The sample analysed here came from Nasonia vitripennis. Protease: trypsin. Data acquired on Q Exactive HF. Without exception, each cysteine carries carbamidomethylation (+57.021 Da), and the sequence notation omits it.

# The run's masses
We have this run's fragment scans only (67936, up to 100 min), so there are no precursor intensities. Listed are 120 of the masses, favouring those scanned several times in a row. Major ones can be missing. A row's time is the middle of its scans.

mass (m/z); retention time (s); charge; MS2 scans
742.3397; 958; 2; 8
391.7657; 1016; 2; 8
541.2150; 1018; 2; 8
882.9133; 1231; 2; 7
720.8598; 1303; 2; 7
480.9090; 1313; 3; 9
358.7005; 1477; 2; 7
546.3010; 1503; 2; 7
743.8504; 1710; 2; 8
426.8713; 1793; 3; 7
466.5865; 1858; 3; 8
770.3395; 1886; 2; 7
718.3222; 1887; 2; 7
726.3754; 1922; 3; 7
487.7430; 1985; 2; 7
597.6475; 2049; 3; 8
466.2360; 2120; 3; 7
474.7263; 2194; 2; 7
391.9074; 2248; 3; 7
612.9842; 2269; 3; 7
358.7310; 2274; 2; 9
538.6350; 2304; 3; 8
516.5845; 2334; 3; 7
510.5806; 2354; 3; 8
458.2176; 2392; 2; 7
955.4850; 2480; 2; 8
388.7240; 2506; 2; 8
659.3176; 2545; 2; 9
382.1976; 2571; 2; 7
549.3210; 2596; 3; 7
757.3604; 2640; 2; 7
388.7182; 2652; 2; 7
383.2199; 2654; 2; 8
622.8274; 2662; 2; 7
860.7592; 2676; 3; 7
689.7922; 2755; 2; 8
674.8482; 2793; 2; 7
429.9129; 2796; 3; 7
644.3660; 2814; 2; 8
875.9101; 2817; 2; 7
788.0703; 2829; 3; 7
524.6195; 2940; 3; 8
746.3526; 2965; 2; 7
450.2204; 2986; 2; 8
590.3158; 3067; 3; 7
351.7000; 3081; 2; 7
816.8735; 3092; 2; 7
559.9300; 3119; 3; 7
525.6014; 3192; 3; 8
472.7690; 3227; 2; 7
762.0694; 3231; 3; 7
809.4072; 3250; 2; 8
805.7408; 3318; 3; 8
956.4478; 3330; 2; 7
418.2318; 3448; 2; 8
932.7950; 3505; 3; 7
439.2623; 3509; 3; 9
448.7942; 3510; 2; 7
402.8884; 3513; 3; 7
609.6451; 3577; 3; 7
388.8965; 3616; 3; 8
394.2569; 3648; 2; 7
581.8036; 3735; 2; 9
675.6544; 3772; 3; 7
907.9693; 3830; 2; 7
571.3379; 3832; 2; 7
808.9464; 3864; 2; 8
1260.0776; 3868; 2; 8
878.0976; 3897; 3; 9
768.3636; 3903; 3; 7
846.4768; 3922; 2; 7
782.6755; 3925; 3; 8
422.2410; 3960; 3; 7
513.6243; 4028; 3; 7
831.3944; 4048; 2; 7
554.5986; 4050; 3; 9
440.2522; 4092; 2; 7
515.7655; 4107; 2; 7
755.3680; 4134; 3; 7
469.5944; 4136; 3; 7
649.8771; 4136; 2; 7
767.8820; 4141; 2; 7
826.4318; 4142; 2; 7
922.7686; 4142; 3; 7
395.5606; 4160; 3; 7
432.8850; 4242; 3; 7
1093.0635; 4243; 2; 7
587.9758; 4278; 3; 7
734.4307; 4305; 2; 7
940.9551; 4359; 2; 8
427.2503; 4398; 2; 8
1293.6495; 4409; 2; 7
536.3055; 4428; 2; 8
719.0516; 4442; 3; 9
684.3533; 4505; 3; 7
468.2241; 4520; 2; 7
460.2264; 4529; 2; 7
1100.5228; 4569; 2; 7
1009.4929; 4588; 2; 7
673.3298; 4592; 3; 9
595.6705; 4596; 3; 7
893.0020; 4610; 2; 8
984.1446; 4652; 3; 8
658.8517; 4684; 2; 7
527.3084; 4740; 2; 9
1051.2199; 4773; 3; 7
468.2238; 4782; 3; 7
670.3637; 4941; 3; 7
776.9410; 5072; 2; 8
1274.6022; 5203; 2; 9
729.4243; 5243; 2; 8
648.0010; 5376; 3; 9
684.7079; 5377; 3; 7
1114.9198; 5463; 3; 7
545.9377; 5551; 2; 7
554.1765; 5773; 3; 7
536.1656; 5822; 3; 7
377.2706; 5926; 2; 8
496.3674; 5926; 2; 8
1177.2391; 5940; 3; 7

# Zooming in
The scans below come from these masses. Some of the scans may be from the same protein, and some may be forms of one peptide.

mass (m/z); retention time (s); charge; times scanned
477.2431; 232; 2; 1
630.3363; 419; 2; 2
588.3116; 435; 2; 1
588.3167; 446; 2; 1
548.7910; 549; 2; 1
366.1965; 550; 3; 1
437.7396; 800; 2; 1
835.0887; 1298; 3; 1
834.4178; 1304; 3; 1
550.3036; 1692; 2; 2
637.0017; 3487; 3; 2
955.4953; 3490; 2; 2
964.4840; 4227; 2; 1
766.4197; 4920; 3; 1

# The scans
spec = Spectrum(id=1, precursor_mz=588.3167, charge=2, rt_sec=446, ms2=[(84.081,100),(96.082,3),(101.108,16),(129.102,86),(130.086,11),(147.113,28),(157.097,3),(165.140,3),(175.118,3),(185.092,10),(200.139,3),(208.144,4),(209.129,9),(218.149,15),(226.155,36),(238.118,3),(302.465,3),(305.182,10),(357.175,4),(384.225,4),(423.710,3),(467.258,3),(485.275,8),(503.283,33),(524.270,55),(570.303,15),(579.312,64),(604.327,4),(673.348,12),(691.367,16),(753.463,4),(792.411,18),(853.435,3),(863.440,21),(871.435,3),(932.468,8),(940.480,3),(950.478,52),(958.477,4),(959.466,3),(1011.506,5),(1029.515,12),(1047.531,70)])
Sequence: KPSATSTPTSAK (very high, 99%)
Labelled peaks: 84.081 -> Imm-K-NH3 | 129.102 -> y1-H2O | 1047.531 -> y11 | 579.312 -> parent-H2O²⁺ | 524.270 -> y11²⁺ | 950.478 -> y10 | 226.155 -> b2 | 503.283 -> y5 | 147.113 -> y1 | 863.440 -> y9 | 792.411 -> y8 | 101.108 -> a1 | 691.367 -> y7 | 218.149 -> y2 | 1029.515 -> b11 | 673.348 -> b7 | 130.086 -> y1-NH3 | 185.092 -> PS internal | 305.182 -> y3 | 209.129 -> b2-NH3 | 485.275 -> b5 | 932.468 -> y10-H2O | 1011.506 -> b11-H2O | 208.144 -> b2-H2O | 958.477 -> b10 | 357.175 -> PSAT internal | 384.225 -> b4 | 604.327 -> y6 | 200.139 -> y2-H2O | 157.097 -> PS-CO internal | 853.435 -> b9-H2O | 423.710 -> y9-NH3²⁺ | 940.480 -> b10-H2O | 467.258 -> b5-H2O

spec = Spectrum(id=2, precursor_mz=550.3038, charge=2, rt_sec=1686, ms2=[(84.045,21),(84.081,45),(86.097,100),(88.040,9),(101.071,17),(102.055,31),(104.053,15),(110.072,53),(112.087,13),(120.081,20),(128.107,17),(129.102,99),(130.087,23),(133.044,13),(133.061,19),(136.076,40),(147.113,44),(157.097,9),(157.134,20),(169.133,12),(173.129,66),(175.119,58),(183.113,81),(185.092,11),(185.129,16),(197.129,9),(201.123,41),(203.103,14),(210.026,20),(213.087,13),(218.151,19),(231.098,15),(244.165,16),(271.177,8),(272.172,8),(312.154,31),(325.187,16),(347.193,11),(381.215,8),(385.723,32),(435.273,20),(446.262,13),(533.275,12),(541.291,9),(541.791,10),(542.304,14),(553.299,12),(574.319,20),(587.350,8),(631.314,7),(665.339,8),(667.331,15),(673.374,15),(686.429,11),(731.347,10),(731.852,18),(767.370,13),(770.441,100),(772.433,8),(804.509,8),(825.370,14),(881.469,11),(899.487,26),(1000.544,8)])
Sequence: VTEPVQVEAK (very high, 99%)
Labelled peaks: 770.441 -> y7 | 129.102 -> y1-H2O | 183.113 -> b2-H2O | 173.129 -> a2 | 84.081 -> Imm-K-NH3 | 147.113 -> y1 | 201.123 -> b2 | 385.723 -> y7²⁺ | 312.154 -> b3-H2O | 102.055 -> Imm-E | 899.487 -> y8 | 130.087 -> y1-NH3 | 84.045 -> Imm-E-H2O | 574.319 -> y5 | 218.151 -> y2 | 101.071 -> Imm-Q | 325.187 -> PVQ internal | 446.262 -> y4 | 553.299 -> PVQVE internal | 881.469 -> y8-H2O | 347.193 -> y3 | 541.791 -> parent-NH3²⁺ | 541.291 -> parent-H2O²⁺ | 1000.544 -> y9

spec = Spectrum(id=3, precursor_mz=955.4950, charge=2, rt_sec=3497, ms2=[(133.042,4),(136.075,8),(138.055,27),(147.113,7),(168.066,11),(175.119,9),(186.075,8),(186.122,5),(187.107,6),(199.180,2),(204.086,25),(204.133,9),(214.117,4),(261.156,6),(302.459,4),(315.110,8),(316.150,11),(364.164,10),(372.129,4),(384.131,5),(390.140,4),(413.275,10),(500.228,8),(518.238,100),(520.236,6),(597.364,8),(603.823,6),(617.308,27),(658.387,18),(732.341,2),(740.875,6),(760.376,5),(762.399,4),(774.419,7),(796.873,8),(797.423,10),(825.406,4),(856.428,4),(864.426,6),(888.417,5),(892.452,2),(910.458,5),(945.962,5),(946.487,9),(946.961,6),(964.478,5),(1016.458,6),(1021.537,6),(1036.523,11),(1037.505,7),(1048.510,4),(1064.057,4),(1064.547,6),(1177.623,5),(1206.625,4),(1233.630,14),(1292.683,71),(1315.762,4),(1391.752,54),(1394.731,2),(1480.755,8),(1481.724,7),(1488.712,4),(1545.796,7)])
Sequence: SVEIPRPIEGVDVPGCGK as its M+1 isotope (very high, 99%)
Labelled peaks: 518.238 -> y5 | 1292.683 -> b12 | 1391.752 -> b13 | 617.308 -> y6 | 316.150 -> b3 | 364.164 -> y3 | 797.423 -> y15²⁺ | 204.133 -> y2 | 946.487 -> parent-NH3²⁺ | 1480.755 -> y14 | 315.110 -> PGC internal | 500.228 -> y10-H2O²⁺ | 147.113 -> y1 | 187.107 -> b2 | 740.875 -> y14²⁺ | 186.122 -> y2-H2O | 888.417 -> y9 | 133.042 -> Imm-C(cam) | 732.341 -> y7

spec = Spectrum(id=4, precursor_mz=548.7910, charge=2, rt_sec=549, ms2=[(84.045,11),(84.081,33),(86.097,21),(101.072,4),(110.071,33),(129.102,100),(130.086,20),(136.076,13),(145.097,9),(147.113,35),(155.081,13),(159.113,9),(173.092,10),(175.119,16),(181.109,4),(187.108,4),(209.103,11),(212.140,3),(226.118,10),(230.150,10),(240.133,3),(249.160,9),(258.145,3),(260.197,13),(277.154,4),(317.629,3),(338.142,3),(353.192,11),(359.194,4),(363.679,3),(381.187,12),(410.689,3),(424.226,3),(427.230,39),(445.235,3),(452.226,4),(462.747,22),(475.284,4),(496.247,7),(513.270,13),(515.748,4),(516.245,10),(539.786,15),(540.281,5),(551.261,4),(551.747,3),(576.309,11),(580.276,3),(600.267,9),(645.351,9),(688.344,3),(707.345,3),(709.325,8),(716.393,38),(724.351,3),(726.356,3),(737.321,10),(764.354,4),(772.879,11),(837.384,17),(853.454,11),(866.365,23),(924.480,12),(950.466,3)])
Sequence: ATAHAQEQLK (very high, 99%)
Labelled peaks: 129.102 -> y1-H2O | 427.230 -> y7²⁺ | 716.393 -> y6 | 147.113 -> y1 | 110.071 -> Imm-H | 84.081 -> Imm-K-NH3 | 462.747 -> y8²⁺ | 86.097 -> Imm-L/I | 130.086 -> y1-NH3 | 837.384 -> b8 | 539.786 -> parent-H2O²⁺ | 155.081 -> b2-H2O | 513.270 -> y9²⁺ | 260.197 -> y2 | 381.187 -> b4 | 924.480 -> y8 | 353.192 -> a4 | 853.454 -> y7 | 84.045 -> Imm-E-H2O | 209.103 -> AH internal | 173.092 -> b2 | 226.118 -> b3-H2O | 145.097 -> a2 | 645.351 -> y5 | 709.325 -> b7 | 540.281 -> parent-NH3²⁺ | 101.072 -> Imm-Q | 181.109 -> AH-CO internal | 452.226 -> b5 | 580.276 -> b6 | 950.466 -> b9 | 424.226 -> a5

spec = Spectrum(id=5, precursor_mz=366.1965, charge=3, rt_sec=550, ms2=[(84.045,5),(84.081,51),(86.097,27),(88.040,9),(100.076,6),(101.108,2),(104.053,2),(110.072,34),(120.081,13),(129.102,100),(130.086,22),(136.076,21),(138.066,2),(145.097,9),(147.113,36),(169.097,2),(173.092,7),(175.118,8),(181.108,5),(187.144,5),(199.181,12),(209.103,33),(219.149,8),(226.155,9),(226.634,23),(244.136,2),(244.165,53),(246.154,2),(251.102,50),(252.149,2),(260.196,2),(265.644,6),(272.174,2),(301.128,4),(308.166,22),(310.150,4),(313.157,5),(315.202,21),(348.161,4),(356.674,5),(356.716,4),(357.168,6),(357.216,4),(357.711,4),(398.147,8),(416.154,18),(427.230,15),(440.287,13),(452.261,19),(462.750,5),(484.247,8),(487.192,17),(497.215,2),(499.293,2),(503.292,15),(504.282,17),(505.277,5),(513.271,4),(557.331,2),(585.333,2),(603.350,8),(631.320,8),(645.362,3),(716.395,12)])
The same neutral mass as scan 4, in a different charge state and at about the same time. The peaks in common include scan 4's b2, y1, y2, y5, y6, y7²⁺, y8²⁺ and y9²⁺.
Sequence: ATAHAQEQLK (very high, 99%)
Labelled peaks: 129.102 -> y1-H2O | 84.081 -> Imm-K-NH3 | 147.113 -> y1 | 110.072 -> Imm-H | 86.097 -> Imm-L/I | 130.086 -> y1-NH3 | 427.230 -> y7²⁺ | 716.395 -> y6 | 145.097 -> a2 | 173.092 -> b2 | 84.045 -> Imm-E-H2O | 462.750 -> y8²⁺ | 513.271 -> y9²⁺ | 310.150 -> TAH internal | 645.362 -> y5 | 260.196 -> y2 | 101.108 -> Imm-K | 499.293 -> y4-H2O

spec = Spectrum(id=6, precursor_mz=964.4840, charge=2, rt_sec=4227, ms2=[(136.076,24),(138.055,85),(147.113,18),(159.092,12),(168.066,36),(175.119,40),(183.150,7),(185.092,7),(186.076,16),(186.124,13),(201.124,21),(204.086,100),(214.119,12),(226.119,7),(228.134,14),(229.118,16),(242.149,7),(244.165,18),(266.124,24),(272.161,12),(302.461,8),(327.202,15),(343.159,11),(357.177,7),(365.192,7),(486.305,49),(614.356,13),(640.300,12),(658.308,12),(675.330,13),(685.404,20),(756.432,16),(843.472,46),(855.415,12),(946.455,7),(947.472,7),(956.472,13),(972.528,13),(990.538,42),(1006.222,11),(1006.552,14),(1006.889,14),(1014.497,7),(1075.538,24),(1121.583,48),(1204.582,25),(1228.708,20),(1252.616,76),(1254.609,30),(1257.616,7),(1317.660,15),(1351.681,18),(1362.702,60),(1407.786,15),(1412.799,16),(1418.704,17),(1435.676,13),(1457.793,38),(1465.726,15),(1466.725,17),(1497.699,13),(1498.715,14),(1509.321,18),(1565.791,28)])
Sequence: ATSTTNVMMFSAAQPLTR as its M+1 isotope (very high, 99%)
Labelled peaks: 1252.616 -> y11 | 486.305 -> y4 | 1121.583 -> y10 | 843.472 -> y8 | 990.538 -> y9 | 175.119 -> y1 | 685.404 -> y6 | 1351.681 -> y12 | 1466.725 -> y13 iso1 | 756.432 -> y7 | 1465.726 -> y13 | 614.356 -> y5 | 972.528 -> y9-H2O | 675.330 -> b7 | 658.308 -> b7-NH3 | 343.159 -> b4-H2O

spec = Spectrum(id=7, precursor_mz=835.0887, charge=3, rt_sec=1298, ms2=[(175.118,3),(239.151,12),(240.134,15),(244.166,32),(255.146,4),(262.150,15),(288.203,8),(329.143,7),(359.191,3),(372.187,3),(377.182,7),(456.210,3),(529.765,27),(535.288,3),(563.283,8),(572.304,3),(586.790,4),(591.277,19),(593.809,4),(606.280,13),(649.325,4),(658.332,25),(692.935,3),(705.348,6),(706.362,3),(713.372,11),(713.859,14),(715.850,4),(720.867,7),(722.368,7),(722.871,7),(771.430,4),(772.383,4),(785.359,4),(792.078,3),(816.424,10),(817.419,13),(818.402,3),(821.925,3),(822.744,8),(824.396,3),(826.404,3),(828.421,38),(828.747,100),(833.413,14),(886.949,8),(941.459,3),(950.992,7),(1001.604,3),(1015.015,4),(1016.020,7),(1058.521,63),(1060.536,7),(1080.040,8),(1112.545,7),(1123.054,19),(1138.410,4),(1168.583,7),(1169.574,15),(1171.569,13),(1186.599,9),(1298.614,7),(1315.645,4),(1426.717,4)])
Sequence: QKSEEKEVLDEKPQQVSQESR as its M+2 isotope (very high, 99%)
Labelled peaks: 828.747 -> parent-NH3³⁺ | 1058.521 -> y9 | 828.421 -> parent-H2O³⁺ | 529.765 -> y9²⁺ | 658.332 -> b11²⁺ | 1123.054 -> y19²⁺ | 262.150 -> y2 | 240.134 -> b2-NH3 | 1169.574 -> b10-NH3 | 713.859 -> b12-NH3²⁺ | 833.413 -> y7 | 606.280 -> y5 | 239.151 -> b2-H2O | 713.372 -> b12-H2O²⁺ | 1186.599 -> b10 | 722.871 -> b12²⁺ iso1 | 1168.583 -> b10-H2O | 1298.614 -> b11-NH3 | 722.368 -> b12²⁺ | 705.348 -> y6 | 715.850 -> y12²⁺ | 1315.645 -> b11 | 649.325 -> b11-H2O²⁺ | 1015.015 -> y17²⁺ | 1426.717 -> b12-NH3 | 593.809 -> b10²⁺ | 772.383 -> y13²⁺ | 826.404 -> b14-NH3²⁺ | 941.459 -> b8-NH3 | 175.118 -> y1 | 456.210 -> b4-NH3 | 821.925 -> y14²⁺

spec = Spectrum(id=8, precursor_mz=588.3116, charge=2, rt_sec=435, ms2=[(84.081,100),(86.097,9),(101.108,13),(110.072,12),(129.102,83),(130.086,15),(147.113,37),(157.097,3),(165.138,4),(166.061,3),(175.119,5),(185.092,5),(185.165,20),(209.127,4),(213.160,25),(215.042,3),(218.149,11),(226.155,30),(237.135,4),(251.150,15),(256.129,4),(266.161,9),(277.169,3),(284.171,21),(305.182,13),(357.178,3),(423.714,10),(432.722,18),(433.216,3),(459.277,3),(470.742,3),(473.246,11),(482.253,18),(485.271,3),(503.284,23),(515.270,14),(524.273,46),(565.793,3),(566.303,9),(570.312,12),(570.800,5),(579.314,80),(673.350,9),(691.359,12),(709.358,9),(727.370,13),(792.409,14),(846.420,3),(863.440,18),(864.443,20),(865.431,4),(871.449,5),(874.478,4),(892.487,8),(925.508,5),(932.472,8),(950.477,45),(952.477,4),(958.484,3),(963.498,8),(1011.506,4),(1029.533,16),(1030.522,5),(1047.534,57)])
The same precursor as scan 1 and at about the same time. Shared peaks include that scan's y3, y5, y7, y8, y9, y10, y11 and y11²⁺.
Sequence: KPSATSTPTSAK (high, 90%)
Labelled peaks: 84.081 -> Imm-K-NH3 | 129.102 -> y1-H2O | 579.314 -> parent-H2O²⁺ | 1047.534 -> y11 | 524.273 -> y11²⁺ | 950.477 -> y10 | 147.113 -> y1 | 226.155 -> b2 | 503.284 -> y5 | 864.443 -> y9 iso1 | 863.440 -> y9 | 130.086 -> y1-NH3 | 515.270 -> b11²⁺ | 792.409 -> y8 | 305.182 -> y3 | 101.108 -> a1 | 691.359 -> y7 | 218.149 -> y2 | 423.714 -> y9-NH3²⁺ | 673.350 -> b7 | 932.472 -> y10-H2O | 871.449 -> b9 | 185.092 -> PS internal | 256.129 -> PSA internal | 1011.506 -> b11-H2O | 209.127 -> b2-NH3 | 846.420 -> y9-NH3 | 485.271 -> b5 | 157.097 -> PS-CO internal | 470.742 -> b10-H2O²⁺ | 357.178 -> PSAT internal | 958.484 -> b10

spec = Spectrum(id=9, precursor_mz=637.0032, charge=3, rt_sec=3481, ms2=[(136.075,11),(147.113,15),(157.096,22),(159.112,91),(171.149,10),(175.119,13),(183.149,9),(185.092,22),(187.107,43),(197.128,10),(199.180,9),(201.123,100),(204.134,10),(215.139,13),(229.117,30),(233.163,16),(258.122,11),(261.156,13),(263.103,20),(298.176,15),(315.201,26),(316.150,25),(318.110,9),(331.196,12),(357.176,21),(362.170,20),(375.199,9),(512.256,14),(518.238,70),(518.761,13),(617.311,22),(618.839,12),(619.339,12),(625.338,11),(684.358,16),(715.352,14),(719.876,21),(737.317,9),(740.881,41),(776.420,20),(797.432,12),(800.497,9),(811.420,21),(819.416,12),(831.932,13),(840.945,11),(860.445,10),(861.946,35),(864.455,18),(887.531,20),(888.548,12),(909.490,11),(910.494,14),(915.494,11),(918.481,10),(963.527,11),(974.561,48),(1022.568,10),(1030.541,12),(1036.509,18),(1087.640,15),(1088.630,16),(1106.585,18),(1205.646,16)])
Sequence: SVEIPRPIEGVDVPGCGK (high, 90%)
Labelled peaks: 159.112 -> a2 | 518.238 -> y5 | 187.107 -> b2 | 740.881 -> y14²⁺ | 861.946 -> y16²⁺ | 316.150 -> b3 | 617.311 -> y6 | 147.113 -> y1 | 797.432 -> y15²⁺ | 204.134 -> y2

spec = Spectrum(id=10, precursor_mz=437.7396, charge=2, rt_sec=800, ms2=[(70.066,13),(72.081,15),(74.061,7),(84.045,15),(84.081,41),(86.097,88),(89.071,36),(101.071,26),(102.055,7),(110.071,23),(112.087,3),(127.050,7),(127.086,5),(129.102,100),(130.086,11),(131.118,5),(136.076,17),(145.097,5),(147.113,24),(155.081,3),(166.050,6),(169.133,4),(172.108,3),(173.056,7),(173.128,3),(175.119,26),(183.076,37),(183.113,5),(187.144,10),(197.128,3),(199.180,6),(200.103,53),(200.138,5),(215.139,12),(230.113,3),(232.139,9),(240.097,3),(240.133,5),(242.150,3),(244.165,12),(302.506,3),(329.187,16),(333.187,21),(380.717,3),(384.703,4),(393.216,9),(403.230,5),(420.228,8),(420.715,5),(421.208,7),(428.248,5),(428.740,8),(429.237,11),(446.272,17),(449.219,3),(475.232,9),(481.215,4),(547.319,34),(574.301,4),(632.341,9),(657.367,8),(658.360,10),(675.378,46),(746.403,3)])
Sequence: AQQTLTGR (very high, 99%)
Labelled peaks: 86.097 -> Imm-L/I | 200.103 -> b2 | 675.378 -> y6 | 183.076 -> b2-NH3 | 547.319 -> y5 | 175.119 -> y1 | 101.071 -> Imm-Q | 333.187 -> y3 | 446.272 -> y4 | 329.187 -> y6-H2O²⁺ | 84.045 -> Imm-Q-NH3 | 215.139 -> TL internal | 187.144 -> TL-CO internal | 232.139 -> y2 | 393.216 -> y7-H2O²⁺ | 657.367 -> y6-H2O | 428.740 -> parent-H2O²⁺ | 74.061 -> Imm-T | 197.128 -> TL-H2O internal | 230.113 -> QT internal | 172.108 -> a2 | 112.087 -> Imm-R-NH3

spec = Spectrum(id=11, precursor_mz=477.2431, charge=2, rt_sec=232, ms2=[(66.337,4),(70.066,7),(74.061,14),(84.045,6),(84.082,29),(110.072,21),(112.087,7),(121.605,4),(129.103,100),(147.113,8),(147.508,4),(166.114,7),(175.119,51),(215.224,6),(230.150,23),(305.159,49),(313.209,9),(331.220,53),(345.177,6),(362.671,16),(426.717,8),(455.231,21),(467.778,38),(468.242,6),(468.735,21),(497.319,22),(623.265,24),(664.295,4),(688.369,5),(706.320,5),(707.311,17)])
Sequence: TKDYDRR (high, 85%)
Labelled peaks: 331.220 -> y2 | 175.119 -> y1 | 305.159 -> y4²⁺ | 84.082 -> Imm-K-NH3 | 623.265 -> b5 | 230.150 -> b2 | 468.735 -> parent-NH3²⁺ | 707.311 -> y5-NH3 | 362.671 -> y5²⁺ | 74.061 -> a1 | 313.209 -> y2-H2O | 426.717 -> y6²⁺ | 112.087 -> Imm-R-NH3 | 345.177 -> b3 | 468.242 -> parent-H2O²⁺ | 706.320 -> y5-H2O

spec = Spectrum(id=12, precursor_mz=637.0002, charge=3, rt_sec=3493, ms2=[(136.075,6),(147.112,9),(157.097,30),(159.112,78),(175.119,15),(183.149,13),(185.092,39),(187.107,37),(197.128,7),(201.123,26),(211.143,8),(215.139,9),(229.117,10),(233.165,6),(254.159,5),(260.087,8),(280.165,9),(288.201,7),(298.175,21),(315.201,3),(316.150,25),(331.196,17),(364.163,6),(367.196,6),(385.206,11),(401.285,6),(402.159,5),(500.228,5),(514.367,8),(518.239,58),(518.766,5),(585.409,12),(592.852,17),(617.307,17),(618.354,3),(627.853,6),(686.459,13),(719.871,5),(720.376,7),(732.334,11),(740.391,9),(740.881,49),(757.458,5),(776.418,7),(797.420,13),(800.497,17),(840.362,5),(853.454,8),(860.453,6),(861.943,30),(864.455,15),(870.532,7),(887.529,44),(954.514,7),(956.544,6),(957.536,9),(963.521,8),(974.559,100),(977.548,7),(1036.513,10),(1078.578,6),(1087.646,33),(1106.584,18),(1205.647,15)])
The same precursor as scan 9 and at about the same time. The peaks in common include that scan's b2, b3, y1, y5, y6, y14²⁺, y15²⁺ and y16²⁺.
Sequence: SVEIPRPIEGVDVPGCGK (very high, 99%)
Labelled peaks: 159.112 -> a2 | 518.239 -> y5 | 740.881 -> y14²⁺ | 187.107 -> b2 | 861.943 -> y16²⁺ | 316.150 -> b3 | 617.307 -> y6 | 797.420 -> y15²⁺ | 732.334 -> y7 | 147.112 -> y1 | 364.163 -> y3 | 1078.578 -> b10 | 500.228 -> y10-H2O²⁺

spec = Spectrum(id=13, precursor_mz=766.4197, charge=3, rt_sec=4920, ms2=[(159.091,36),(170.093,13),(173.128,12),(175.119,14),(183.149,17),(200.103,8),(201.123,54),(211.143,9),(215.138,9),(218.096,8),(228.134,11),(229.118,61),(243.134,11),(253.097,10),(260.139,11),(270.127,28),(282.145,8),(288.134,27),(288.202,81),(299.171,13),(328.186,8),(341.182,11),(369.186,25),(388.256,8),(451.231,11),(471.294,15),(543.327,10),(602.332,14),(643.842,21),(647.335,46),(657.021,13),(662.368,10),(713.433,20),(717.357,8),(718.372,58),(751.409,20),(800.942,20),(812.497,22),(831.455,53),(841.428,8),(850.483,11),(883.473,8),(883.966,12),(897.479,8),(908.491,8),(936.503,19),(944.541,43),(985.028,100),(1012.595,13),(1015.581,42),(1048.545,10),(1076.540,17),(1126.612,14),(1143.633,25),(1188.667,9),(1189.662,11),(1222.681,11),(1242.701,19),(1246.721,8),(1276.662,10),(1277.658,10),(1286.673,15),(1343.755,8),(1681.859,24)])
Sequence: unknown
Several fragments fit a peptide of similar m/z: WTVQALLAGSDQLK [z=2] - 288.134 -> b2 | 388.256 -> y3 | 647.335 -> y6 | 718.372 -> y7 | 831.455 -> y8 | 944.541 -> y9 | 1015.581 -> y10 | 1143.633 -> y11 | 1242.701 -> y12 | 1343.755 -> y13

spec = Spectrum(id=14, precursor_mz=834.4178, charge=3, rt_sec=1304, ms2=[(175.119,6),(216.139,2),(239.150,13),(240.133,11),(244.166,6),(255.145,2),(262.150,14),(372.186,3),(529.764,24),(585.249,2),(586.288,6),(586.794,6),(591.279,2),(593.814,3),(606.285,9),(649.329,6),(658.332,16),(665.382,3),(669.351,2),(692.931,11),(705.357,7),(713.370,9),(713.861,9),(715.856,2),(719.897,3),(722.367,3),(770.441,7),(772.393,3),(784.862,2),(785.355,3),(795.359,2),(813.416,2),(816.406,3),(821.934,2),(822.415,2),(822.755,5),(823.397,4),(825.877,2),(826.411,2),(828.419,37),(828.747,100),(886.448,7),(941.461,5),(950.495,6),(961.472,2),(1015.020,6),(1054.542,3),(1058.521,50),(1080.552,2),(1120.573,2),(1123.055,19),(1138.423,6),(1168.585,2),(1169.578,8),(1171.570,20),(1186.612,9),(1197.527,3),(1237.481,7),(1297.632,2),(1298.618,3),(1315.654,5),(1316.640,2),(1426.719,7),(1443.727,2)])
Sequence: QKSEEKEVLDEKPQQVSQESR (very high, 99%)
Labelled peaks: 828.747 -> parent-NH3³⁺ | 1058.521 -> y9 | 828.419 -> parent-H2O³⁺ | 529.764 -> y9²⁺ | 1123.055 -> y19²⁺ | 658.332 -> b11²⁺ | 262.150 -> y2 | 239.150 -> b2-H2O | 240.133 -> b2-NH3 | 1186.612 -> b10 | 606.285 -> y5 | 713.861 -> b12-NH3²⁺ | 713.370 -> b12-H2O²⁺ | 1169.578 -> b10-NH3 | 886.448 -> y15²⁺ | 705.357 -> y6 | 1426.719 -> b12-NH3 | 649.329 -> b11-H2O²⁺ | 175.119 -> y1 | 950.495 -> y16²⁺ | 1015.020 -> y17²⁺ | 1315.654 -> b11 | 941.461 -> b8-NH3 | 1054.542 -> b9-NH3 | 593.814 -> y10²⁺ | 1298.618 -> b11-NH3 | 772.393 -> y13²⁺ | 722.367 -> b12²⁺ | 1120.573 -> b19²⁺ | 715.856 -> y12²⁺ | 585.249 -> b5-NH3 | 826.411 -> b14-NH3²⁺ | 961.472 -> y8 | 813.416 -> y14-NH3²⁺ | 1443.727 -> b12 | 821.934 -> y14²⁺ | 1168.585 -> b10-H2O | 1297.632 -> b11-H2O

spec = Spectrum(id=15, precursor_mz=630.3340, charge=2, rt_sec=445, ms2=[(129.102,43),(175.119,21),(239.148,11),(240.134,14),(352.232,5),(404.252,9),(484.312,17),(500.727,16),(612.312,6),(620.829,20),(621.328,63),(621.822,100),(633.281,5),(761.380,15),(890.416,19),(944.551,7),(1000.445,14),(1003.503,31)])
Sequence: QKLEKEEAER (very high, 99%)
Labelled peaks: 621.822 -> parent-NH3²⁺ | 621.328 -> parent-H2O²⁺ | 1003.503 -> y8 | 175.119 -> y1 | 890.416 -> y7 | 761.380 -> y6 | 240.134 -> b2-NH3 | 239.148 -> b2-H2O | 633.281 -> y5 | 352.232 -> b3-H2O

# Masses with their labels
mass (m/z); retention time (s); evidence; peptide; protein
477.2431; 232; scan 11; TKDYDRR; Ensconsin (A0A7M7R2H0)
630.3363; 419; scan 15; QKLEKEEAER; Ensconsin (A0A7M7R2H0)
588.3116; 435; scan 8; KPSATSTPTSAK; Ensconsin (A0A7M7R2H0)
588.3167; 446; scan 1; KPSATSTPTSAK; Ensconsin (A0A7M7R2H0)
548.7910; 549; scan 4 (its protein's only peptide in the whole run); ATAHAQEQLK; Parathion hydrolase-related protein (A0A7M7HHF5) (rests on one peptide)
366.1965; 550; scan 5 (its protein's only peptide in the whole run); ATAHAQEQLK; Parathion hydrolase-related protein (A0A7M7HHF5) (rests on one peptide)
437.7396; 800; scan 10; AQQTLTGR; Splicing factor U2AF subunit (A0A7M7QA23)
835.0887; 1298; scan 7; QKSEEKEVLDEKPQQVSQESR as its M+2 isotope; Ensconsin (A0A7M7R2H0)
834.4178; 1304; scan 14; QKSEEKEVLDEKPQQVSQESR; Ensconsin (A0A7M7R2H0)
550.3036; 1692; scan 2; VTEPVQVEAK; Ensconsin (A0A7M7R2H0)
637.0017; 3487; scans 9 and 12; SVEIPRPIEGVDVPGCGK; Splicing factor U2AF subunit (A0A7M7QA23)
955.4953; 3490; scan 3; SVEIPRPIEGVDVPGCGK as its M+1 isotope; Splicing factor U2AF subunit (A0A7M7QA23)
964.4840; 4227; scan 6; ATSTTNVMMFSAAQPLTR as its M+1 isotope; Ensconsin (A0A7M7R2H0)
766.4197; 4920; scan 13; unlabelled; -

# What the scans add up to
- Scans 1, 2, 6, 7, 8, 11, 14 and 15: 6 peptides of Ensconsin (A0A7M7R2H0). These scans cover residues 369-375, 446-463, 830-841, 891-921 and 1102-1111 of its 1366 residues.
- Scans 3, 9, 10 and 12: 2 peptides of Splicing factor U2AF subunit (A0A7M7QA23). These scans cover residues 393-410 and 424-431 of its 453 residues.